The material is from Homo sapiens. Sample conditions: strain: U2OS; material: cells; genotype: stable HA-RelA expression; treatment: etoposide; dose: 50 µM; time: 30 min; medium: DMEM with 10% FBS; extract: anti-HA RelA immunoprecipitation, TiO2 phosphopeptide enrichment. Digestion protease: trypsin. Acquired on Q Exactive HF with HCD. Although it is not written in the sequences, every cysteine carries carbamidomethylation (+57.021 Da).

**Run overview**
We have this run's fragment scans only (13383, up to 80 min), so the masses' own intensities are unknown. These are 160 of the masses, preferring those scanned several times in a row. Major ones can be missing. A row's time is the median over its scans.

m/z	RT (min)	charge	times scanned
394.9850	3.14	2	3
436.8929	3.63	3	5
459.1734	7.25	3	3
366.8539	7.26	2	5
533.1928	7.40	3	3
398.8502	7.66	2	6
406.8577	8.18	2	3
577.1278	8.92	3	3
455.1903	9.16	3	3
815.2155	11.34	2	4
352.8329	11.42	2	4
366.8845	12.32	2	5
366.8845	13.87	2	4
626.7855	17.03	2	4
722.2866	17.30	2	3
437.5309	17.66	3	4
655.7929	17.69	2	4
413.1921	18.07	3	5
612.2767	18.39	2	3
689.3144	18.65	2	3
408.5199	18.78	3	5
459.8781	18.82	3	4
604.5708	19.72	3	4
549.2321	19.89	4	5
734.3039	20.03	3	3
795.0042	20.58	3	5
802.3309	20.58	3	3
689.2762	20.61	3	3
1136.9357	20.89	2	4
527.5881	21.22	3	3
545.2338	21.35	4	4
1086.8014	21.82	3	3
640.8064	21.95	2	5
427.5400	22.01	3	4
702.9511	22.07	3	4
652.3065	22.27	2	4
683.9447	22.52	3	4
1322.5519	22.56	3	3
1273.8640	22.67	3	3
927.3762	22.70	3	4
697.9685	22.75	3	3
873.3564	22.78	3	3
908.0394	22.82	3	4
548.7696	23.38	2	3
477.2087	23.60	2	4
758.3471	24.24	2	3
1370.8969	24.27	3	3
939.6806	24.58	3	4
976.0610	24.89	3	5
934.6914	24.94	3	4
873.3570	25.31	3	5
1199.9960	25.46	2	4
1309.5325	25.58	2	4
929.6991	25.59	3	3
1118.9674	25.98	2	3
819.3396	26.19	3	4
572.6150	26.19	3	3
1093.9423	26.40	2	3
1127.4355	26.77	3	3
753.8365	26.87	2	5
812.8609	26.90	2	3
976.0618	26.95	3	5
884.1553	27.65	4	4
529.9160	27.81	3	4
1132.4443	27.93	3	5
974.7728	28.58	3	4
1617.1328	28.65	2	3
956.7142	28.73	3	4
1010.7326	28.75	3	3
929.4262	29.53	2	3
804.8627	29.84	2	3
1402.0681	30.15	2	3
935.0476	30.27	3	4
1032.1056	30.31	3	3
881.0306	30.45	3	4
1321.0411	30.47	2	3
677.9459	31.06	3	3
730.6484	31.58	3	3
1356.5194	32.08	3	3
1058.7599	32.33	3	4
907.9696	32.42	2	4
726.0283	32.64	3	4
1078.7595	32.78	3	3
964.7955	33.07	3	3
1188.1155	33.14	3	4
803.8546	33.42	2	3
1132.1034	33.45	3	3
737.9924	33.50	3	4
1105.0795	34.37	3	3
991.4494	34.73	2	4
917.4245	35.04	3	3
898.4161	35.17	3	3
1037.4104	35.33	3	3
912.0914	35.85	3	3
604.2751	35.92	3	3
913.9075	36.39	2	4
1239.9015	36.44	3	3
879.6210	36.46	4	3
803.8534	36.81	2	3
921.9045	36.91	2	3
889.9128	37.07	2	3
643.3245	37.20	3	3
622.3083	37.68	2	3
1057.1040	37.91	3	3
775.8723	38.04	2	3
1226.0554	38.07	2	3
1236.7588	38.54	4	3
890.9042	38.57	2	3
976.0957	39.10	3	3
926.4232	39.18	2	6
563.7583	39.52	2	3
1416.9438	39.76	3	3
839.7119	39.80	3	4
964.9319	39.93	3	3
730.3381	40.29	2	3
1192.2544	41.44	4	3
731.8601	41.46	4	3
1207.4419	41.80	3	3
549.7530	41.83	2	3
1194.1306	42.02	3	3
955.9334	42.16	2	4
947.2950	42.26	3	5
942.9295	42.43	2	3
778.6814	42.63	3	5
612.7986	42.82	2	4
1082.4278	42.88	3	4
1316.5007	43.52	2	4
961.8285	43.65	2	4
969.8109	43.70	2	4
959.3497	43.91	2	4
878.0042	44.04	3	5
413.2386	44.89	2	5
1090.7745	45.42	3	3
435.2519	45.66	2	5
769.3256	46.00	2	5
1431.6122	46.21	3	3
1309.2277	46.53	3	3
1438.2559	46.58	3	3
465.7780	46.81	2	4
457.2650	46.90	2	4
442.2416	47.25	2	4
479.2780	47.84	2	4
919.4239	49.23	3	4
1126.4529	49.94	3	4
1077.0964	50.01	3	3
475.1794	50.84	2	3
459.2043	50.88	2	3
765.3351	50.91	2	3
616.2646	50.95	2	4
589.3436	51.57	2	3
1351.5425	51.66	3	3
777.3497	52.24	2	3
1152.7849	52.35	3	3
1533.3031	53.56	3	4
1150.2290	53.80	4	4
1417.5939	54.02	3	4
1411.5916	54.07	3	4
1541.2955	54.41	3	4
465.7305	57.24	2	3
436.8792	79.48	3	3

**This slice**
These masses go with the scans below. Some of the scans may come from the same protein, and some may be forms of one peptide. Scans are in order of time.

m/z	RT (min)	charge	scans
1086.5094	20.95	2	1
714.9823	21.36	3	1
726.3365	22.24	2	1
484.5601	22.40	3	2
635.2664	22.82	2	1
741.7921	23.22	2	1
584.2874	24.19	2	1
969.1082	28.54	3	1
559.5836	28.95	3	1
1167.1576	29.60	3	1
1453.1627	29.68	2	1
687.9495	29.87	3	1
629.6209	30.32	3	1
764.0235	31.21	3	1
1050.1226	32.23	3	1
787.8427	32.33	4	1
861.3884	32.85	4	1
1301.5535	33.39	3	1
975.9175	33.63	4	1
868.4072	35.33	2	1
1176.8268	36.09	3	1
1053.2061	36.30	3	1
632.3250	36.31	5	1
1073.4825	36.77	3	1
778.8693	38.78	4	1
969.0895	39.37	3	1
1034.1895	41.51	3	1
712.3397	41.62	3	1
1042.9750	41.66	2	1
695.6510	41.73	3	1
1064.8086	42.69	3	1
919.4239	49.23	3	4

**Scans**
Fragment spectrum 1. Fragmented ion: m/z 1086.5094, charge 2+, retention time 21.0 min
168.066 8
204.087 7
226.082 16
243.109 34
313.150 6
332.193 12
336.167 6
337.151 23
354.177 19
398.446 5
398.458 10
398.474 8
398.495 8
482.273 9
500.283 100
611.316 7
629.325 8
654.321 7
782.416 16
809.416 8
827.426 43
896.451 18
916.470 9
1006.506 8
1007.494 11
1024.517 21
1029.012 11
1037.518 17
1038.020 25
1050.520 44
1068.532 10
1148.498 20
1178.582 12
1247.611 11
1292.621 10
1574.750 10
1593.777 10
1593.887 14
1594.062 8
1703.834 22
Peptide candidates:
* NQKPSQVNGAPGS[Phospho]PTEPAGQK 0.99
Protein: Myb-binding protein 1A (MYBBP1A, Q9BQG0)
Labelled peaks: [(226.082, "b2-NH3"), (243.109, "b2"), (313.150, "int(PSQ)"), (332.193, "y3"), (354.177, "b3-NH3"), (500.283, "y5"), (611.316, "y6-H2O"), (629.325, "y6"), (782.416, "b7"), (809.416, "y8-H2O"), (827.426, "y8"), (896.451, "b8"), (916.470, "y19-H3PO4²⁺"), (1006.506, "b10-H2O"), (1007.494, "b10-NH3"), (1024.517, "b10"), (1037.518, "prec-H3PO4²⁺"), (1038.020, "prec-H3PO4²⁺+i"), (1050.520, "y11-H3PO4"), (1148.498, "y11"), (1178.582, "b12"), (1247.611, "b13-H3PO4"), (1292.621, "y14-H3PO4"), (1574.750, "b16-H3PO4"), (1703.834, "y18-H3PO4")]

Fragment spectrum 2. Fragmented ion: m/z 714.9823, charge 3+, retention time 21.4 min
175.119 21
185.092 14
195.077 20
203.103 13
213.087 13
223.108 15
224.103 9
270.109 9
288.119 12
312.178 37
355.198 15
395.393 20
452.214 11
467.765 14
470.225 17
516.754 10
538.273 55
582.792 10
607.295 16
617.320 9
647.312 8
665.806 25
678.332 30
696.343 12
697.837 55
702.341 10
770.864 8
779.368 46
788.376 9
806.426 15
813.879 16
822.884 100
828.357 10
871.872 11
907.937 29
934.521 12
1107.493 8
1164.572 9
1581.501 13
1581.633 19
Peptide candidates:
* ETGLSYTEDDKKAS[Phospho]PEHR 0.99
Protein: Origin recognition complex subunit 1 (ORC1, Q13415)
Labelled peaks: [(175.119, "y1"), (203.103, "a2"), (213.087, "b2-H2O"), (270.109, "b3-H2O"), (288.119, "b3"), (312.178, "y2"), (467.765, "y8-H3PO4²⁺"), (470.225, "b5-H2O"), (516.754, "y8²⁺"), (538.273, "y4"), (582.792, "y10-H3PO4²⁺"), (607.295, "y5-H3PO4"), (647.312, "y11-H3PO4²⁺"), (678.332, "y6-H3PO4"), (697.837, "y12-H3PO4²⁺"), (779.368, "y13-H3PO4²⁺"), (806.426, "y7-H3PO4"), (822.884, "y14-H3PO4²⁺"), (828.357, "y13²⁺"), (871.872, "y14²⁺"), (907.937, "y16-H3PO4²⁺"), (934.521, "y8-H3PO4"), (1164.572, "y10-H3PO4")]

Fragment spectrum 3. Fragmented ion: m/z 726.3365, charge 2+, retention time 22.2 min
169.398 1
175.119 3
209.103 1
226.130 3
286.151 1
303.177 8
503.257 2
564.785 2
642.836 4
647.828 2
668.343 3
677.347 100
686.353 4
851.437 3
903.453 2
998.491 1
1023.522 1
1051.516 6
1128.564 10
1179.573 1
Peptide candidates:
* S[Phospho]RPQGLTEAEQR 0.99
Protein: Nuclear factor NF-kappa-B p100 subunit (NFKB2, Q00653)
Labelled peaks: [(175.119, "y1"), (226.130, "b2-H3PO4"), (286.151, "y2-NH3"), (303.177, "y2"), (503.257, "y4"), (564.785, "y10²⁺"), (642.836, "y11²⁺"), (677.347, "prec-H3PO4²⁺"), (851.437, "b8-H3PO4"), (903.453, "y8"), (1051.516, "b10-H3PO4"), (1128.564, "y10"), (1179.573, "b11-H3PO4")]

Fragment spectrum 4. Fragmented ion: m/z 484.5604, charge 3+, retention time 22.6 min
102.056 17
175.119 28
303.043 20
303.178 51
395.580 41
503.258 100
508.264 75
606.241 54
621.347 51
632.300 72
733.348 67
Same neutral mass as scan 3, at another charge and at about the same time. Shared peaks include that scan's y1, y2 and y4.
Peptide candidates:
* S[Phospho]RPQGLTEAEQR 0.99
Protein: Nuclear factor NF-kappa-B p100 subunit (NFKB2, Q00653)
Labelled peaks: [(102.056, "Imm-E"), (175.119, "y1"), (303.178, "y2"), (503.258, "y4"), (508.264, "b5-H3PO4"), (606.241, "b5"), (621.347, "b6-H3PO4"), (632.300, "y5"), (733.348, "y6")]

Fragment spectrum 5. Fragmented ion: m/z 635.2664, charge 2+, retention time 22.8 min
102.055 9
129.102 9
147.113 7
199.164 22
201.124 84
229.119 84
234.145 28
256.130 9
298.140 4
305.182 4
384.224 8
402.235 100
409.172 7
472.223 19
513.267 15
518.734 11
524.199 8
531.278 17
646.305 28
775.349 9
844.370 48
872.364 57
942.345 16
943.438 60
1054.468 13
Peptide candidates:
* VEVS[Phospho]EDEPASK 0.99
Protein: Surfeit locus protein 6 (SURF6, O75683)
Labelled peaks: [(102.055, "Imm-E"), (129.102, "y1-H2O"), (147.113, "y1"), (201.124, "a2"), (229.119, "b2"), (234.145, "y2"), (256.130, "int(PAS)"), (298.140, "int(EPA)"), (305.182, "y3"), (384.224, "y4-H2O"), (402.235, "y4"), (472.223, "y9-H3PO4²⁺"), (513.267, "y5-H2O"), (531.278, "y5"), (646.305, "y6"), (775.349, "y7"), (844.370, "y8-H3PO4"), (942.345, "y8"), (943.438, "y9-H3PO4")]

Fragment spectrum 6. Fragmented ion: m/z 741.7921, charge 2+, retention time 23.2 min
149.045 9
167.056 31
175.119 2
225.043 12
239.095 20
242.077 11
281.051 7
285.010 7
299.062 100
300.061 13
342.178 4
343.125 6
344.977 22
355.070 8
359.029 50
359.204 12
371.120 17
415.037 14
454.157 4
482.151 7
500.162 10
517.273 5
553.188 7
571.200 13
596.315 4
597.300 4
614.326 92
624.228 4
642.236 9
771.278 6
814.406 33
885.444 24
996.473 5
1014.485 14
Peptide candidates:
* DS[Phospho]GEEAAEPSAPSR 0.99
Protein: Nuclear factor NF-kappa-B p100 subunit (NFKB2, Q00653)
Labelled peaks: [(175.119, "y1"), (242.077, "b3-H3PO4"), (342.178, "y3-NH3"), (359.204, "y3"), (371.120, "b4-H3PO4"), (500.162, "b5-H3PO4"), (517.273, "y5"), (571.200, "b6-H3PO4"), (596.315, "y6-H2O"), (597.300, "y6-NH3"), (614.326, "y6"), (642.236, "b7-H3PO4"), (771.278, "b8-H3PO4"), (814.406, "y8"), (885.444, "y9"), (996.473, "y10-H2O"), (1014.485, "y10")]

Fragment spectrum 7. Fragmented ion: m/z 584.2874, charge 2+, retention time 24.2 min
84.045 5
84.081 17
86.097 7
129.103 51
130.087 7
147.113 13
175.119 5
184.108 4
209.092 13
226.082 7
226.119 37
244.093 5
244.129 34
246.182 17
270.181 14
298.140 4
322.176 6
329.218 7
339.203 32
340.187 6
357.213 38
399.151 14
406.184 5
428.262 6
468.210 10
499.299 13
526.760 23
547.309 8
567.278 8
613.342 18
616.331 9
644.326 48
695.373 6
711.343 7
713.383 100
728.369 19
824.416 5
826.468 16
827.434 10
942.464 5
Peptide candidates:
* DKLPS[Phospho]TAEVK 0.95
Protein: Nuclear factor NF-kappa-B p100 subunit (NFKB2, Q00653)
Labelled peaks: [(84.045, "Imm-E-H2O"), (84.081, "Imm-K-NH3"), (86.097, "Imm-L/I"), (129.103, "y1-H2O"), (130.087, "y1-NH3"), (147.113, "y1"), (226.119, "b2-H2O"), (244.129, "b2"), (246.182, "y2"), (329.218, "a3"), (339.203, "b3-H2O"), (340.187, "b3-NH3"), (357.213, "b3"), (406.184, "y7²⁺"), (547.309, "y5"), (616.331, "y6-H3PO4"), (695.373, "b7-H3PO4"), (713.383, "y7-H3PO4"), (824.416, "b8-H3PO4"), (826.468, "y8-H3PO4")]

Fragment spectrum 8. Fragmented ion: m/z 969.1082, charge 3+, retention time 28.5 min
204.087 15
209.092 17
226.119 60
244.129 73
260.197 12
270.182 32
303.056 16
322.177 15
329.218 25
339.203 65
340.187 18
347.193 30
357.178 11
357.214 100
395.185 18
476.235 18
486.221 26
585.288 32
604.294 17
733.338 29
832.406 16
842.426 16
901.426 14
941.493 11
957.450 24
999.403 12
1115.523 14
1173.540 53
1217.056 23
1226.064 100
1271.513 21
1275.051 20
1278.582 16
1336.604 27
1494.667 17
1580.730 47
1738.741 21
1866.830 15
Relative to scan 7, this peptide measures about 1737.74 Da heavier. Recurring here: that scan's b2 and b3. Shifted by that mass, divided by the ion's charge: scan 7's y7²⁺ to 1275.051 (y23²⁺ here).
Peptide candidates:
* DKLPSTAEVKEDSAYGSQS[Phospho]VEQEAEK 0.95
Protein: Nuclear factor NF-kappa-B p100 subunit (NFKB2, Q00653)
Labelled peaks: [(226.119, "b2-H2O"), (244.129, "b2"), (329.218, "a3"), (339.203, "b3-H2O"), (340.187, "b3-NH3"), (347.193, "y3"), (357.178, "int(VEQ)"), (357.214, "b3"), (476.235, "y4"), (486.221, "int(VEQE)"), (585.288, "int(PSTAEV)"), (604.294, "y5"), (733.338, "y6"), (832.406, "y7"), (842.426, "b8"), (901.426, "y8-H3PO4"), (941.493, "b9"), (999.403, "y8"), (1173.540, "y11-H3PO4"), (1226.064, "y23-H3PO4²⁺"), (1271.513, "y11"), (1275.051, "y23²⁺"), (1336.604, "y12-H3PO4"), (1494.667, "y14-H3PO4"), (1738.741, "y16-H3PO4"), (1866.830, "y17-H3PO4")]

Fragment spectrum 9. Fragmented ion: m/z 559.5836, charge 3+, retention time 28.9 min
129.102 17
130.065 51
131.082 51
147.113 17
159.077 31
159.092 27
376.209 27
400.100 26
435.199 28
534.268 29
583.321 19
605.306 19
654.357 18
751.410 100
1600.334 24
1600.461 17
Peptide candidates:
* SAES[Phospho]PSWTPAEHVAK 0.65
* SAESPS[Phospho]WTPAEHVAK 0.15
* SAESPSWT[Phospho]PAEHVAK 0.05
Protein: Origin recognition complex subunit 1 (ORC1, Q13415)
Labelled peaks (first sequence): [(129.102, "y1-H2O"), (131.082, "a2"), (147.113, "y1"), (159.077, "b2"), (159.092, "Imm-W"), (376.209, "y7²⁺"), (435.199, "int(PAEH)"), (534.268, "int(PAEHV)"), (583.321, "y5"), (605.306, "int(PAEHVA)"), (654.357, "y6"), (751.410, "y7")]

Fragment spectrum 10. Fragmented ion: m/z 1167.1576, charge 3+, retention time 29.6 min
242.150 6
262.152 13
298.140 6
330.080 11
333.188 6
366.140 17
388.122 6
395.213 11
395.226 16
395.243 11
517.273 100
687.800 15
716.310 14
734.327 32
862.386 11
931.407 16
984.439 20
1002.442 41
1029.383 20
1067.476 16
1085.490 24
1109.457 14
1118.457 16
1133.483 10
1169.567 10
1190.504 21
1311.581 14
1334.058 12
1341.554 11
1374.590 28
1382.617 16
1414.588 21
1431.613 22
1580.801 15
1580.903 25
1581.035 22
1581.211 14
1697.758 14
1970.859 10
Peptide candidates:
* LQGTSSHSADTPEASLDSGEGPSGMAS[Phospho]QGCPSASR 0.99
Protein: Death domain-associated protein 6 (DAXX, Q9UER7)
Labelled peaks: [(242.150, "b2"), (262.152, "y2"), (298.140, "int(PEA)"), (333.188, "y3"), (517.273, "y5"), (687.800, "y14-H3PO4²⁺"), (716.310, "y7-H2O"), (734.327, "y7"), (862.386, "y8"), (931.407, "y9-H3PO4"), (984.439, "b10"), (1002.442, "y10-H3PO4"), (1029.383, "y9"), (1067.476, "b11-H2O"), (1085.490, "b11"), (1133.483, "y11-H3PO4"), (1190.504, "y12-H3PO4"), (1311.581, "b13"), (1374.590, "y14-H3PO4"), (1382.617, "b14"), (1414.588, "y29-H3PO4²⁺"), (1431.613, "y15-H3PO4"), (1697.758, "b17"), (1970.859, "b20")]

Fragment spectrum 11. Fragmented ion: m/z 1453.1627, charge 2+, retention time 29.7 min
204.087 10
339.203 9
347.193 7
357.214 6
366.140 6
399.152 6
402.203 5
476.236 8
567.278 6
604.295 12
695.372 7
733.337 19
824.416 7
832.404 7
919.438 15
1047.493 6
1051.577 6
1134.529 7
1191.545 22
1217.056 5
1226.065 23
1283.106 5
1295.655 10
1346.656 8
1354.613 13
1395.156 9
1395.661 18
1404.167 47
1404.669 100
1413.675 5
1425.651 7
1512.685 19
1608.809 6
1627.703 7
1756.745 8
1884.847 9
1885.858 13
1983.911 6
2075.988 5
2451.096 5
The same neutral mass as scan 8, at another charge. A modification may sit on another residue here, which would move the fragments between the two sites. Shared peaks include scan 8's b3, y3, y4, y5, y6 and y7.
Peptide candidates:
* DKLPS[Phospho]TAEVKEDSAYGSQSVEQEAEK 0.75
* DKLPST[Phospho]AEVKEDSAYGSQSVEQEAEK 0.20
Protein: Nuclear factor NF-kappa-B p100 subunit (NFKB2, Q00653)
Labelled peaks (first sequence): [(339.203, "b3-H2O"), (347.193, "y3"), (357.214, "b3"), (476.236, "y4"), (604.295, "y5"), (695.372, "b7-H3PO4"), (733.337, "y6"), (824.416, "b8-H3PO4"), (832.404, "y7"), (919.438, "y8"), (1047.493, "y9"), (1051.577, "b10-H3PO4"), (1134.529, "y10"), (1191.545, "y11"), (1226.065, "y23-H3PO4²⁺"), (1295.655, "b12-H3PO4"), (1346.656, "y25-H3PO4²⁺"), (1354.613, "y12"), (1404.167, "prec-H3PO4²⁺"), (1404.669, "prec-H3PO4²⁺+i"), (1425.651, "y13"), (1512.685, "y14"), (1627.703, "y15"), (1756.745, "y16"), (1884.847, "y17"), (1885.858, "y17+i"), (1983.911, "y18")]

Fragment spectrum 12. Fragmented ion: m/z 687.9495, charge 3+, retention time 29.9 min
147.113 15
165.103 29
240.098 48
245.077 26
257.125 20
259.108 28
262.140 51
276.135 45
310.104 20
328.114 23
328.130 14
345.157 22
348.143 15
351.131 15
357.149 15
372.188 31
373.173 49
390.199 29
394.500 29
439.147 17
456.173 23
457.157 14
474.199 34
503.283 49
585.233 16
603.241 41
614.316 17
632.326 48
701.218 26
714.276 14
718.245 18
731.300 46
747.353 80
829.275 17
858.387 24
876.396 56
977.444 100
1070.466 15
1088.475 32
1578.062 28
Peptide candidates:
* FQS[Phospho]EEQQQTEDELQDK 0.99
Protein: Beta-casein (CSN2, P02666, Bos taurus), a common contaminant
Labelled peaks: [(147.113, "y1"), (245.077, "int(ED)"), (257.125, "int(QQ)"), (259.108, "b2-NH3"), (262.140, "y2"), (276.135, "b2"), (345.157, "b3-H3PO4"), (372.188, "y3-H2O"), (373.173, "y3-NH3"), (390.199, "y3"), (474.199, "b4-H3PO4"), (503.283, "y4"), (603.241, "b5-H3PO4"), (614.316, "y5-H2O"), (632.326, "y5"), (701.218, "b5"), (731.300, "b6-H3PO4"), (747.353, "y6"), (829.275, "b6"), (858.387, "y7-H2O"), (876.396, "y7"), (977.444, "y8"), (1088.475, "b9-H3PO4")]

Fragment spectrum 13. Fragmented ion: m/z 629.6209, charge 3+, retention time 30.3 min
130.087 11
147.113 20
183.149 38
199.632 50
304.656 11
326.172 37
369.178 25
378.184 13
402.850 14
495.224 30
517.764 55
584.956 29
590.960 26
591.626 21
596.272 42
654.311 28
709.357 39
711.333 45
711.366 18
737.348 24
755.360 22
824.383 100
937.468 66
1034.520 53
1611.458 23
Peptide candidates:
* S[Phospho]SFRGHTPLDLTCSTK 0.55
* SS[Phospho]FRGHTPLDLTCSTK 0.45
Protein: Nuclear factor NF-kappa-B p100 subunit (NFKB2, Q00653)
Labelled peaks (first sequence): [(130.087, "y1-NH3"), (147.113, "y1"), (326.172, "int(PLD)"), (378.184, "b7-H3PO4²⁺"), (495.224, "y4"), (517.764, "y9²⁺"), (596.272, "y5"), (654.311, "b6-H3PO4"), (709.357, "y6"), (755.360, "b7-H3PO4"), (824.383, "y7"), (937.468, "y8"), (1034.520, "y9")]

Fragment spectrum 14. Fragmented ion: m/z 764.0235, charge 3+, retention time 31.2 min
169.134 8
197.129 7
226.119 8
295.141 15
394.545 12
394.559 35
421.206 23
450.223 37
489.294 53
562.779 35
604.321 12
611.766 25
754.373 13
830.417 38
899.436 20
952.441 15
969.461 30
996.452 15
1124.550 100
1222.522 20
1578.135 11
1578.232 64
Peptide candidates:
* VPLSNENSQVPQS[Phospho]PEDWRK 0.90
Protein: Abnormal spindle-like microcephaly-associated protein (ASPM, Q8IZT6)
Labelled peaks: [(169.134, "a2"), (197.129, "b2"), (226.119, "int(PQ)"), (450.223, "y7-H3PO4²⁺"), (489.294, "y3"), (562.779, "y9-H3PO4²⁺"), (604.321, "y4"), (611.766, "y9²⁺"), (754.373, "b7"), (830.417, "y6"), (899.436, "y7-H3PO4"), (952.441, "b9-NH3"), (969.461, "b9"), (1124.550, "y9-H3PO4"), (1222.522, "y9")]

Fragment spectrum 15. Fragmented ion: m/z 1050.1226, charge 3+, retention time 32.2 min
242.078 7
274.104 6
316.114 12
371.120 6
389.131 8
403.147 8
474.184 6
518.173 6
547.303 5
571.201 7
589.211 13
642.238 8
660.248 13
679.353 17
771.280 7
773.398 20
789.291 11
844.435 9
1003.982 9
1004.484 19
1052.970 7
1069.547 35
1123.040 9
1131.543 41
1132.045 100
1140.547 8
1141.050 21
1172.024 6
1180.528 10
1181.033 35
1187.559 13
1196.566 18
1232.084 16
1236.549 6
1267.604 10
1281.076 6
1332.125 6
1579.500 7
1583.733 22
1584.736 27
Peptide candidates:
* DSGEEAAEPSAPSRT[Phospho]PQCEPQAPEMLQR 0.50
* DSGEEAAEPSAPS[Phospho]RTPQCEPQAPEMLQR 0.40
Protein: Nuclear factor NF-kappa-B p100 subunit (NFKB2, Q00653)
Labelled peaks (first sequence): [(242.078, "b3-H2O"), (274.104, "int(SGE)"), (316.114, "int(GEE)"), (371.120, "b4-H2O"), (389.131, "b4"), (403.147, "int(SGEE)"), (518.173, "b5"), (547.303, "y4"), (571.201, "b6-H2O"), (589.211, "b6"), (642.238, "b7-H2O"), (660.248, "b7"), (771.280, "b8-H2O"), (773.398, "y6"), (789.291, "b8"), (844.435, "y7"), (1003.982, "y17-H3PO4²⁺"), (1004.484, "y17-H3PO4²⁺+i"), (1052.970, "y17²⁺"), (1069.547, "y9"), (1131.543, "y20-H3PO4²⁺"), (1132.045, "y20-H3PO4²⁺+i"), (1172.024, "y20-NH3²⁺"), (1180.528, "y20²⁺"), (1236.549, "y21-NH3²⁺"), (1583.733, "y13"), (1584.736, "y13+i")]

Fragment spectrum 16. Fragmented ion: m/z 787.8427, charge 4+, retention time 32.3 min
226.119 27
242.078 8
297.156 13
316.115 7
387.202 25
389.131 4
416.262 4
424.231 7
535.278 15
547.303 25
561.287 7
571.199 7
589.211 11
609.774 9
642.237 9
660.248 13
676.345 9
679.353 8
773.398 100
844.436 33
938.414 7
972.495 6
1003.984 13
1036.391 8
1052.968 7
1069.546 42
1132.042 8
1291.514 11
Peptide candidates:
* DSGEEAAEPSAPSRT[Phospho]PQCEPQAPEMLQR 0.60
* DSGEEAAEPSAPS[Phospho]RTPQCEPQAPEMLQR 0.30
Protein: Nuclear factor NF-kappa-B p100 subunit (NFKB2, Q00653)
Labelled peaks (first sequence): [(226.119, "int(PQ)"), (242.078, "b3-H2O"), (297.156, "int(PQA)"), (316.115, "int(GEE)"), (387.202, "y6²⁺"), (389.131, "b4"), (416.262, "y3"), (535.278, "y9²⁺"), (547.303, "y4"), (571.199, "b6-H2O"), (589.211, "b6"), (642.237, "b7-H2O"), (660.248, "b7"), (676.345, "y5"), (773.398, "y6"), (844.436, "y7"), (972.495, "y8"), (1003.984, "y17-H3PO4²⁺"), (1052.968, "y17²⁺"), (1069.546, "y9")]

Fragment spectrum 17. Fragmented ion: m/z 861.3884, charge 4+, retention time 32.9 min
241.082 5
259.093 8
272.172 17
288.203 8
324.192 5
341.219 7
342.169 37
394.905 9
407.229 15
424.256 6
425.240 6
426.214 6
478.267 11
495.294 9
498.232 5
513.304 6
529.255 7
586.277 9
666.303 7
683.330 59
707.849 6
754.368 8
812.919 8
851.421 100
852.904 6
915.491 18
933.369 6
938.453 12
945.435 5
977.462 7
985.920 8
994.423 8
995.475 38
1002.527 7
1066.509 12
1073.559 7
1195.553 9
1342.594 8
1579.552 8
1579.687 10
Peptide candidates:
* QVLTAPGS[Phospho]AGQPRSEDEDSLEEAGSPAPGPCPR 0.35
* QVLTAPGSAGQPRS[Phospho]EDEDSLEEAGSPAPGPCPR 0.25
* QVLTAPGSAGQPRSEDEDS[Phospho]LEEAGSPAPGPCPR 0.25
Protein: Kelch domain-containing protein 4 (KLHDC4, Q8TBB5)
Labelled peaks (first sequence): [(241.082, "int(EE-H2O)"), (259.093, "int(EE)"), (272.172, "y2"), (324.192, "b3-NH3"), (341.219, "b3"), (342.169, "y6²⁺"), (424.256, "b4-H2O"), (425.240, "b4-NH3"), (426.214, "y8²⁺"), (495.294, "b5-H2O"), (513.304, "b5"), (529.255, "y4"), (586.277, "y5"), (666.303, "y6-NH3"), (683.330, "y6"), (754.368, "y7"), (851.421, "y8"), (938.453, "y9"), (977.462, "y10-H2O"), (994.423, "b19-H2O²⁺"), (995.475, "y10"), (1066.509, "y11"), (1195.553, "y12")]

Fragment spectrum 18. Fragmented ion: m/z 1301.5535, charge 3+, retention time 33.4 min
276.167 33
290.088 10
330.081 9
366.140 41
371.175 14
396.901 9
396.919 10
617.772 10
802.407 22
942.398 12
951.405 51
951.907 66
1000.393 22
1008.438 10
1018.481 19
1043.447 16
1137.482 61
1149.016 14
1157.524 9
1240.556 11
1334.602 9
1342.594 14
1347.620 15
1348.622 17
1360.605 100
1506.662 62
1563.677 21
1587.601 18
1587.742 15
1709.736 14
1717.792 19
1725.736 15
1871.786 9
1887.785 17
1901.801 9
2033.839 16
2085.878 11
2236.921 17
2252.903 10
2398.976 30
Peptide candidates:
* AGADIHAENEEPLCPLPSPPTSDSDS[Phospho]DSEGPEKDTR as its M+2 isotope 0.35
* AGADIHAENEEPLCPLPSPPTSDS[Phospho]DSDSEGPEKDTR as its M+2 isotope 0.30
* AGADIHAENEEPLCPLPSPPTS[Phospho]DSDSDSEGPEKDTR as its M+2 isotope 0.20
* AGADIHAENEEPLCPLPSPPT[Phospho]SDSDSDSEGPEKDTR as its M+2 isotope 0.05
Protein: Nuclear factor NF-kappa-B p100 subunit (NFKB2, Q00653)
Labelled peaks (first sequence): [(276.167, "y2"), (371.175, "int(PLC)"), (617.772, "b12²⁺"), (802.407, "y7"), (951.405, "y18-H3PO4²⁺"), (951.907, "y18-H3PO4²⁺+i"), (1000.393, "y18²⁺"), (1008.438, "b10"), (1018.481, "y9"), (1043.447, "y20-H3PO4²⁺"), (1137.482, "b11"), (1347.620, "b13"), (1348.622, "b13+i"), (1717.792, "b16"), (1901.801, "y18-H3PO4"), (2085.878, "y20-H3PO4")]

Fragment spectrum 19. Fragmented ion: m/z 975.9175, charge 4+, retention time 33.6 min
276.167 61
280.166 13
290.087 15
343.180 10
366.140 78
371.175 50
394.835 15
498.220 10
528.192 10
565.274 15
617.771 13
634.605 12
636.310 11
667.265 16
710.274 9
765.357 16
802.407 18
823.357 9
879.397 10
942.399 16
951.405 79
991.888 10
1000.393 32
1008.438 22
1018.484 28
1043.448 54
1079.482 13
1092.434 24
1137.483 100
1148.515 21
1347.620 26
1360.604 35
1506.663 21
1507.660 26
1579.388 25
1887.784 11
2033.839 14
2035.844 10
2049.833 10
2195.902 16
Peptide candidates:
* AGADIHAENEEPLCPLPSPPTSDSDS[Phospho]DSEGPEKDTR 0.30
* AGADIHAENEEPLCPLPSPPTSDS[Phospho]DSDSEGPEKDTR 0.25
* AGADIHAENEEPLCPLPSPPTS[Phospho]DSDSDSEGPEKDTR 0.20
* AGADIHAENEEPLCPLPSPPT[Phospho]SDSDSDSEGPEKDTR 0.10
Protein: Nuclear factor NF-kappa-B p100 subunit (NFKB2, Q00653)
Labelled peaks (first sequence): [(276.167, "y2"), (371.175, "int(PLC)"), (498.220, "int(PPTSD)"), (565.274, "b6"), (617.771, "b12²⁺"), (636.310, "b7"), (667.265, "y18³⁺"), (765.357, "b8"), (802.407, "y7"), (879.397, "b9"), (991.888, "y18-NH3²⁺"), (1000.393, "y18²⁺"), (1008.438, "b10"), (1018.484, "y9"), (1043.448, "y20-H3PO4²⁺"), (1092.434, "y20²⁺"), (1137.483, "b11"), (1148.515, "y22-H3PO4²⁺"), (1347.620, "b13"), (1507.660, "b14")]

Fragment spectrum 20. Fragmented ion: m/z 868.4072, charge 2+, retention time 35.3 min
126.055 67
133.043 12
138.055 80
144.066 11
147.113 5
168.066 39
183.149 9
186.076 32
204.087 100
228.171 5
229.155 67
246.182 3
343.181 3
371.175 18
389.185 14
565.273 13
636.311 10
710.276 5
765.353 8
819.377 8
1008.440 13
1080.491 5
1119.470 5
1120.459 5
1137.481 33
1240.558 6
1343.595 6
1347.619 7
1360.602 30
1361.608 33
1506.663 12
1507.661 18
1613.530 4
Peptide candidates:
* AGADIHAENEEPLCPL 0.90
Protein: Nuclear factor NF-kappa-B p100 subunit (NFKB2, Q00653)
Labelled peaks: [(133.043, "Imm-C(cam)"), (229.155, "y2"), (371.175, "y3-H2O"), (389.185, "y3"), (565.273, "b6"), (636.311, "b7"), (765.353, "b8"), (1008.440, "b10"), (1119.470, "b11-H2O"), (1120.459, "b11-NH3"), (1137.481, "b11"), (1347.619, "b13"), (1507.661, "b14")]

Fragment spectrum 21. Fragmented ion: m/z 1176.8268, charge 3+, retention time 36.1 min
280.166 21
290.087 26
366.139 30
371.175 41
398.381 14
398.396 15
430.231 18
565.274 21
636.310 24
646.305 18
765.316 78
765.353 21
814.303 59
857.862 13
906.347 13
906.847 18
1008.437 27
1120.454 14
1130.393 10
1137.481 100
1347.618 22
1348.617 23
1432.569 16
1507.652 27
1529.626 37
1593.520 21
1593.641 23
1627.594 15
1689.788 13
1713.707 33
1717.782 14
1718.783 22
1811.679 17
Peptide candidates:
* AGADIHAENEEPLCPLPSPPTSDSDS[Phospho]DSEGPEK 0.45
* AGADIHAENEEPLCPLPSPPTSDS[Phospho]DSDSEGPEK 0.40
Protein: Nuclear factor NF-kappa-B p100 subunit (NFKB2, Q00653)
Labelled peaks (first sequence): [(371.175, "int(PLC)"), (430.231, "y4"), (565.274, "b6"), (636.310, "b7"), (646.305, "y6"), (765.316, "y15-H3PO4²⁺"), (765.353, "b8"), (814.303, "y15²⁺"), (906.347, "y17²⁺"), (906.847, "y17²⁺+i"), (1008.437, "b10"), (1120.454, "b11-NH3"), (1130.393, "y10"), (1137.481, "b11"), (1347.618, "b13"), (1348.617, "b13+i"), (1432.569, "y14-H3PO4"), (1507.652, "b14"), (1529.626, "y15-H3PO4"), (1627.594, "y15"), (1689.788, "a16"), (1713.707, "y17-H3PO4"), (1717.782, "b16"), (1718.783, "b16+i"), (1811.679, "y17")]

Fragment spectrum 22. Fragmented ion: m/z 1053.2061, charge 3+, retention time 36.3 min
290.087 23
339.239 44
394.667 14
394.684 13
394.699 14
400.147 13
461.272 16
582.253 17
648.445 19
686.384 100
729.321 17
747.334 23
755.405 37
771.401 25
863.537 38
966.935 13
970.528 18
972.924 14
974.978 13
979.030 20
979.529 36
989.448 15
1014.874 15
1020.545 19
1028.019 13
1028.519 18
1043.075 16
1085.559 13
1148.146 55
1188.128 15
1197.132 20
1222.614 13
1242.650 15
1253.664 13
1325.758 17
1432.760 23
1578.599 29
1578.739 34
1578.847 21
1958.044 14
Peptide candidates:
* ASDGSFSLPLKPVISQPIHDSKS[Phospho]PGASNLK 0.85
Protein: Nuclear factor NF-kappa-B p100 subunit (NFKB2, Q00653)
Labelled peaks: [(339.239, "int(PLK)"), (400.147, "b5-H2O"), (461.272, "y4"), (648.445, "int(PLKPVI)"), (686.384, "y7"), (747.334, "b8-H2O"), (755.405, "y8-H3PO4"), (970.528, "y10-H3PO4"), (979.030, "b19-H2O²⁺"), (979.529, "b19-NH3²⁺"), (1020.545, "prec-H3PO4³⁺"), (1028.019, "y19²⁺"), (1028.519, "y19²⁺+i"), (1043.075, "y20-H3PO4²⁺"), (1085.559, "b11-H2O"), (1148.146, "y22-H3PO4²⁺"), (1188.128, "y22-H2O²⁺"), (1197.132, "y22²⁺"), (1222.614, "y12-H3PO4"), (1432.760, "y14-H3PO4"), (1958.044, "b19-NH3")]

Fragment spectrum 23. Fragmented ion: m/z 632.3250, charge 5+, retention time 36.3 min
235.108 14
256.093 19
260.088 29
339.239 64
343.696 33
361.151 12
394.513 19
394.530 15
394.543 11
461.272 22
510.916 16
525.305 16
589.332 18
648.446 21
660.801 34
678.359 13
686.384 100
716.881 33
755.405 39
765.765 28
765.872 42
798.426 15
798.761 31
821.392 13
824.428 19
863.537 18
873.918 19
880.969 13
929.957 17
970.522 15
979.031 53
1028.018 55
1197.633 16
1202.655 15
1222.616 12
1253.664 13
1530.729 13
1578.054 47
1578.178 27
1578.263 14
The same neutral mass as scan 22, at another charge and at about the same time. Shared peaks include that scan's y4, y7 and y19²⁺.
Peptide candidates:
* ASDGSFSLPLKPVISQPIHDSKS[Phospho]PGASNLK 0.85
Protein: Nuclear factor NF-kappa-B p100 subunit (NFKB2, Q00653)
Labelled peaks: [(235.108, "int(SF)"), (256.093, "b3-H2O"), (260.088, "int(SDG)"), (339.239, "int(PLK)"), (343.696, "y7²⁺"), (461.272, "y4"), (510.916, "y14³⁺"), (525.305, "int(PVISQ)"), (589.332, "y6"), (648.446, "int(PLKPVI)"), (660.801, "y12²⁺"), (678.359, "int(PIHDSK)"), (686.384, "y7"), (716.881, "y14-H3PO4²⁺"), (755.405, "y8-H3PO4"), (765.872, "y14²⁺"), (798.426, "y22³⁺"), (798.761, "y22³⁺+i"), (821.392, "y15-NH3²⁺"), (824.428, "y16-H3PO4²⁺"), (880.969, "y17-H3PO4²⁺"), (929.957, "y17²⁺"), (979.031, "b19-H2O²⁺"), (1028.018, "y19²⁺"), (1222.616, "y12-H3PO4"), (1530.729, "y14")]

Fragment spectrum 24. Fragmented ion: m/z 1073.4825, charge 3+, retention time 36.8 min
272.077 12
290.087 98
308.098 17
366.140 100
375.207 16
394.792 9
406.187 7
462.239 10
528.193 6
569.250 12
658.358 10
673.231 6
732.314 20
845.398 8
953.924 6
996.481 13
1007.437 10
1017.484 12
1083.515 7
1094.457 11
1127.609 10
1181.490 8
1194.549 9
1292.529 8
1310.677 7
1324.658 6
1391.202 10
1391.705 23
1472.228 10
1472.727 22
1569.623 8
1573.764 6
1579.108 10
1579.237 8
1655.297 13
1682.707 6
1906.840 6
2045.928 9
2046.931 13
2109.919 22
Peptide candidates:
* STMESKDEVSDTDSGIILQSGPDS[Phospho]PVSPMK as its M+1 isotope 0.90
Protein: Innate immunity activator protein (INAVA, Q3KP66)
Labelled peaks: [(375.207, "y3"), (462.239, "y4"), (658.358, "y6"), (996.481, "y10-H3PO4"), (1007.437, "b9"), (1083.515, "y11-H3PO4"), (1181.490, "y11"), (1292.529, "b12-H2O"), (1324.658, "y13-H3PO4"), (1569.623, "b15"), (1682.707, "b16")]

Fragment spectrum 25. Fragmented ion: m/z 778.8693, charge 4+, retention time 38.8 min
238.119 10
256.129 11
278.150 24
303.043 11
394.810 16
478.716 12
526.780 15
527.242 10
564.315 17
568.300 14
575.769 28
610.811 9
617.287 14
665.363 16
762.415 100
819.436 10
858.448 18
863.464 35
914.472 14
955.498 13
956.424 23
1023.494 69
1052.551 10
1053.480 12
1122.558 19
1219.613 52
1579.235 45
Peptide candidates:
* VSGTLDT[Phospho]PEKTVDSQGPTPVCTPTFLER 0.30
* VS[Phospho]GTLDTPEKTVDSQGPTPVCTPTFLER 0.20
* VSGTLDTPEKTVDS[Phospho]QGPTPVCTPTFLER 0.10
* VSGTLDTPEKTVDSQGPT[Phospho]PVCTPTFLER 0.10
Protein: MKI67 FHA domain-interacting nucleolar phosphoprotein (NIFK, Q9BYG3), if the peptide is right
Labelled peaks (first sequence): [(238.119, "int(GPT-H2O)"), (256.129, "int(GPT)"), (564.315, "y4"), (665.363, "y5"), (762.415, "y6"), (863.464, "y7"), (1023.494, "y8"), (1122.558, "y9"), (1219.613, "y10")]

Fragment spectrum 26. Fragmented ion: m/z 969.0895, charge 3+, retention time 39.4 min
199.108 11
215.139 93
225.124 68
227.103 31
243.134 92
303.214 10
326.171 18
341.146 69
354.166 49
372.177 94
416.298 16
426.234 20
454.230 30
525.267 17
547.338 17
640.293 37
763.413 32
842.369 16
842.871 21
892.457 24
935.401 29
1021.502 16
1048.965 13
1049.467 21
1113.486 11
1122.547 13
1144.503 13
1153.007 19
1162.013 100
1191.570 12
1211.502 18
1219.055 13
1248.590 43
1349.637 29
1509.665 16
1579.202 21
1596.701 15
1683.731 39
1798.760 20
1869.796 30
Peptide candidates:
* ELELPENIADSSCTGS[Phospho]TEESEMLKR 0.95
Protein: Mitogen-activated protein kinase kinase kinase 8 (MAP3K8, P41279)
Labelled peaks: [(199.108, "int(PE-CO)"), (215.139, "a2"), (225.124, "b2-H2O"), (227.103, "int(PE)"), (243.134, "b2"), (303.214, "y2"), (341.146, "int(PEN)"), (354.166, "b3-H2O"), (372.177, "b3"), (416.298, "y3"), (454.230, "int(LPEN)"), (525.267, "int(PENIA)"), (547.338, "y4"), (640.293, "int(PENIAD)"), (763.413, "y6"), (842.369, "y15-H3PO4²⁺"), (842.871, "y15-H3PO4²⁺+i"), (892.457, "y7"), (935.401, "y17-H3PO4²⁺"), (1021.502, "y8"), (1048.965, "y19-H3PO4²⁺"), (1049.467, "y19-H3PO4²⁺+i"), (1113.486, "y20-H3PO4²⁺"), (1122.547, "y9"), (1162.013, "y21-H3PO4²⁺"), (1191.570, "y10-H3PO4"), (1248.590, "y11-H3PO4"), (1349.637, "y12-H3PO4"), (1509.665, "y13-H3PO4"), (1596.701, "y14-H3PO4"), (1683.731, "y15-H3PO4"), (1798.760, "y16-H3PO4"), (1869.796, "y17-H3PO4")]

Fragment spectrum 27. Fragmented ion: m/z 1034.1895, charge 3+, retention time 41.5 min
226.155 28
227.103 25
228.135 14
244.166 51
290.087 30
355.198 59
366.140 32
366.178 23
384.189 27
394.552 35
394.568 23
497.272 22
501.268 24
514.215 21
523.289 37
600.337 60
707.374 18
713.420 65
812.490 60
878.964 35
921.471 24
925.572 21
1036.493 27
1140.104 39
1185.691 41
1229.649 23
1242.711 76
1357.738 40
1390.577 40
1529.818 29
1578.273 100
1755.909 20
Peptide candidates:
* LNSS[Phospho]IVEPKEPAPETADGPYLVIVEQPK 0.60
* LNS[Phospho]SIVEPKEPAPETADGPYLVIVEQPK 0.40
Protein: Nuclear factor NF-kappa-B p100 subunit (NFKB2, Q00653)
Labelled peaks (first sequence): [(226.155, "y2-H2O"), (227.103, "int(EP)"), (228.135, "b2"), (244.166, "y2"), (355.198, "y3-NH3"), (384.189, "b4-H3PO4"), (497.272, "b5-H3PO4"), (501.268, "y4"), (514.215, "int(PETAD)"), (523.289, "int(PKEPA)"), (600.337, "y5"), (713.420, "y6"), (812.490, "y7"), (925.572, "y8"), (1185.691, "y10"), (1242.711, "y11"), (1357.738, "y12"), (1529.818, "y14"), (1755.909, "y16")]

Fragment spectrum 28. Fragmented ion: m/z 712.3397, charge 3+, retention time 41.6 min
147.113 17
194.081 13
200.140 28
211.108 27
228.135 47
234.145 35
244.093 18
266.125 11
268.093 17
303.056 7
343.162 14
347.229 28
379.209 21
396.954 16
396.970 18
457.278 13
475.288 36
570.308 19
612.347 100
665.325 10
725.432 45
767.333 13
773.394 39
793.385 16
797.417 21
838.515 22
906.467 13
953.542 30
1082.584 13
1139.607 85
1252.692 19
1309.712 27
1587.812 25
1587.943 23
Peptide candidates:
* VQDTS[Phospho]NTGLGEDIIHQLSK 0.85
* VQDTSNT[Phospho]GLGEDIIHQLSK 0.10
Protein: WD repeat-containing protein 75 (WDR75, Q8IWA0)
Labelled peaks (first sequence): [(147.113, "y1"), (200.140, "a2"), (211.108, "b2-NH3"), (228.135, "b2"), (234.145, "y2"), (244.093, "int(QD)"), (266.125, "int(HQ)"), (343.162, "b3"), (347.229, "y3"), (379.209, "int(IHQ)"), (457.278, "y4-H2O"), (475.288, "y4"), (570.308, "y10²⁺"), (612.347, "y5"), (725.432, "y6"), (797.417, "y15-H3PO4²⁺"), (838.515, "y7"), (953.542, "y8"), (1082.584, "y9"), (1139.607, "y10"), (1252.692, "y11"), (1309.712, "y12")]

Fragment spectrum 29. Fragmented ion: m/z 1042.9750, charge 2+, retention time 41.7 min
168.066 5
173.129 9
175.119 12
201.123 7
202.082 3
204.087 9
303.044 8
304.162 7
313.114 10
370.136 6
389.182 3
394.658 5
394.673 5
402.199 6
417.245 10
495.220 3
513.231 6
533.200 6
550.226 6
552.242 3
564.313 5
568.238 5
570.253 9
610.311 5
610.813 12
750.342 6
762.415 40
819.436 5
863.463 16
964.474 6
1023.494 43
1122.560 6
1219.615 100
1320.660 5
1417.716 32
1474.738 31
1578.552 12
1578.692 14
Peptide candidates:
* TVDS[Phospho]QGPTPVCTPTFLER 0.95
* T[Phospho]VDSQGPTPVCTPTFLER 0.05
Protein: MKI67 FHA domain-interacting nucleolar phosphoprotein (NIFK, Q9BYG3)
Labelled peaks (first sequence): [(173.129, "a2"), (175.119, "y1"), (201.123, "b2"), (304.162, "y2"), (417.245, "y3"), (513.231, "b5-H3PO4"), (564.313, "y4"), (570.253, "b6-H3PO4"), (610.311, "y10²⁺"), (762.415, "y6"), (863.463, "y7"), (964.474, "b10-H3PO4"), (1023.494, "y8"), (1122.560, "y9"), (1219.615, "y10"), (1320.660, "y11"), (1417.716, "y12"), (1474.738, "y13")]

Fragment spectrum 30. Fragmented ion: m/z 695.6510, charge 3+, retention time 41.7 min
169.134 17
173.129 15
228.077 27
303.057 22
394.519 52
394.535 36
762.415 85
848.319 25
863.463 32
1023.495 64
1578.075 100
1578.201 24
Peptide candidates:
* TVDSQGPT[Phospho]PVCTPTFLER 0.25
* TVDS[Phospho]QGPTPVCTPTFLER 0.20
* T[Phospho]VDSQGPTPVCTPTFLER 0.15
Protein: MKI67 FHA domain-interacting nucleolar phosphoprotein (NIFK, Q9BYG3), if the peptide is right
Labelled peaks (first sequence): [(173.129, "a2"), (762.415, "y6"), (848.319, "b8-H2O"), (863.463, "y7"), (1023.495, "y8")]

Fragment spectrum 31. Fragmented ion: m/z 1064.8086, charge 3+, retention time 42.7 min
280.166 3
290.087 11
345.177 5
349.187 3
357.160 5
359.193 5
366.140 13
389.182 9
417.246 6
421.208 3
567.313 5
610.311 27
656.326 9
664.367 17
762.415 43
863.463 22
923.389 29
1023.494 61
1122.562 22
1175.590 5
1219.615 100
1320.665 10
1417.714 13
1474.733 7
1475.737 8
Peptide candidates:
* VSGTLDT[Phospho]PEKTVDS[Phospho]QGPTPVCTPTFLER 0.45
* VSGTLDT[Phospho]PEKT[Phospho]VDSQGPTPVCTPTFLER 0.25
* VSGTLDTPEKT[Phospho]VDS[Phospho]QGPTPVCTPTFLER 0.10
Protein: MKI67 FHA domain-interacting nucleolar phosphoprotein (NIFK, Q9BYG3), if the peptide is right
Labelled peaks (first sequence): [(345.177, "b4"), (357.160, "int(PVC)"), (359.193, "int(EKT)"), (417.246, "y3"), (610.311, "y10²⁺"), (656.326, "b7-H3PO4"), (762.415, "y6"), (863.463, "y7"), (1023.494, "y8"), (1122.562, "y9"), (1219.615, "y10"), (1320.665, "y11"), (1417.714, "y12"), (1474.733, "y13"), (1475.737, "y13+i")]

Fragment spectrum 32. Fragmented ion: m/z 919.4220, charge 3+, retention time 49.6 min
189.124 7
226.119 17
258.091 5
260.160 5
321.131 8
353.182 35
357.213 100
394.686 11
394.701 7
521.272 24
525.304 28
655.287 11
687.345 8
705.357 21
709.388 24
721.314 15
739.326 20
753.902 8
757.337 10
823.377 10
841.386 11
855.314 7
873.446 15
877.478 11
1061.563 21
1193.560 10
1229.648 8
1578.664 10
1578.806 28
Peptide candidates:
* STS[Phospho]PSDSLPCSLAGSPAPSPAPSPAPAGL 0.40
* STSPSDS[Phospho]LPCSLAGSPAPSPAPSPAPAGL 0.20
* STSPS[Phospho]DSLPCSLAGSPAPSPAPSPAPAGL 0.15
* S[Phospho]TSPSDSLPCSLAGSPAPSPAPSPAPAGL 0.10
Protein: Krueppel-like factor 16 (KLF16, Q9BXK1), if the peptide is right
Labelled peaks (first sequence): [(189.124, "y2"), (226.119, "int(PAG)"), (258.091, "int(PC)"), (260.160, "y3"), (353.182, "int(SPAP)"), (357.213, "y4"), (521.272, "int(PAPSPA)"), (525.304, "y6"), (709.388, "y8"), (757.337, "b8-H3PO4"), (855.314, "b8"), (877.478, "y10"), (1061.563, "y12"), (1229.648, "y14")]

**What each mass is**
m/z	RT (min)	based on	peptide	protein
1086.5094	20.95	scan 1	NQKPSQVNGAPGS[Phospho]PTEPAGQK	MYBBP1A
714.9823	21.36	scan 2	ETGLSYTEDDKKAS[Phospho]PEHR	ORC1
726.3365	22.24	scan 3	S[Phospho]RPQGLTEAEQR	NFKB2
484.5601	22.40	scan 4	S[Phospho]RPQGLTEAEQR	NFKB2
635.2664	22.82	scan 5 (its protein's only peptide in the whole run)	VEVS[Phospho]EDEPASK	SURF6 (rests on one peptide)
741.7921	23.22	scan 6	DS[Phospho]GEEAAEPSAPSR	NFKB2
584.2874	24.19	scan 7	DKLPS[Phospho]TAEVK	NFKB2
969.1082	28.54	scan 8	DKLPSTAEVKEDSAYGSQS[Phospho]VEQEAEK	NFKB2
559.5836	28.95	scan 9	SAES[Phospho]PSWTPAEHVAK (site uncertain)	ORC1
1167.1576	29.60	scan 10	LQGTSSHSADTPEASLDSGEGPSGMAS[Phospho]QGCPSASR	DAXX
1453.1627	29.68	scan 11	DKLPS[Phospho]TAEVKEDSAYGSQSVEQEAEK (site uncertain)	NFKB2
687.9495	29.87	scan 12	FQS[Phospho]EEQQQTEDELQDK	CSN2 of Bos taurus, a contaminant
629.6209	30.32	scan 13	S[Phospho]SFRGHTPLDLTCSTK (site uncertain)	NFKB2
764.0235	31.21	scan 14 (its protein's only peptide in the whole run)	VPLSNENSQVPQS[Phospho]PEDWRK	ASPM (rests on one peptide)
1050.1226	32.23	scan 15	DSGEEAAEPSAPSRT[Phospho]PQCEPQAPEMLQR (site uncertain)	NFKB2
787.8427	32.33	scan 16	DSGEEAAEPSAPSRT[Phospho]PQCEPQAPEMLQR (site uncertain)	NFKB2
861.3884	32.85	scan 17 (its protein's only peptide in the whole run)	QVLTAPGS[Phospho]AGQPRSEDEDSLEEAGSPAPGPCPR (site uncertain)	KLHDC4 (rests on one peptide)
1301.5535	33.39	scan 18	AGADIHAENEEPLCPLPSPPTSDSDS[Phospho]DSEGPEKDTR as its M+2 isotope (site uncertain)	NFKB2
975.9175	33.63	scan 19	AGADIHAENEEPLCPLPSPPTSDSDS[Phospho]DSEGPEKDTR (site uncertain)	NFKB2
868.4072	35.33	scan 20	AGADIHAENEEPLCPL	NFKB2
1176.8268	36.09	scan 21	AGADIHAENEEPLCPLPSPPTSDSDS[Phospho]DSEGPEK (site uncertain)	NFKB2
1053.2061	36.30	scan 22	ASDGSFSLPLKPVISQPIHDSKS[Phospho]PGASNLK	NFKB2
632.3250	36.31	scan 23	ASDGSFSLPLKPVISQPIHDSKS[Phospho]PGASNLK	NFKB2
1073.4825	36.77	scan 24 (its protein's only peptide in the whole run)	STMESKDEVSDTDSGIILQSGPDS[Phospho]PVSPMK as its M+1 isotope	INAVA (rests on one peptide)
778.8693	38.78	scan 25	VSGTLDT[Phospho]PEKTVDSQGPTPVCTPTFLER (only a guess)	NIFK, if the peptide is right
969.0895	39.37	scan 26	ELELPENIADSSCTGS[Phospho]TEESEMLKR	MAP3K8
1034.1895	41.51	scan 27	LNSS[Phospho]IVEPKEPAPETADGPYLVIVEQPK (site uncertain)	NFKB2
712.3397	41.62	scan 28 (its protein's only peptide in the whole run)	VQDTS[Phospho]NTGLGEDIIHQLSK (site uncertain)	WDR75 (rests on one peptide)
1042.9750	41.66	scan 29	TVDS[Phospho]QGPTPVCTPTFLER (site uncertain)	NIFK
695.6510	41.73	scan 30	TVDSQGPT[Phospho]PVCTPTFLER (only a guess)	NIFK, if the peptide is right
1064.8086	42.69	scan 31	VSGTLDT[Phospho]PEKTVDS[Phospho]QGPTPVCTPTFLER (only a guess)	NIFK, if the peptide is right
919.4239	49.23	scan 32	STS[Phospho]PSDSLPCSLAGSPAPSPAPSPAPAGL (only a guess)	KLF16, if the peptide is right

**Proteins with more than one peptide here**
- Scans 2 and 9: 2 peptides of Origin recognition complex subunit 1 (ORC1, Q13415). These scans cover residues 196-210 and 298-315 of its 861 residues.
- Scans 3, 4, 6, 7, 8, 11, 13, 15, 16, 18, 19, 20, 21, 22, 23 and 27: 11 peptides of Nuclear factor NF-kappa-B p100 subunit (NFKB2, Q00653). These scans cover residues 20-47, 161-172, 200-229, 415-442, 690-741 and 854-879 of its 900 residues.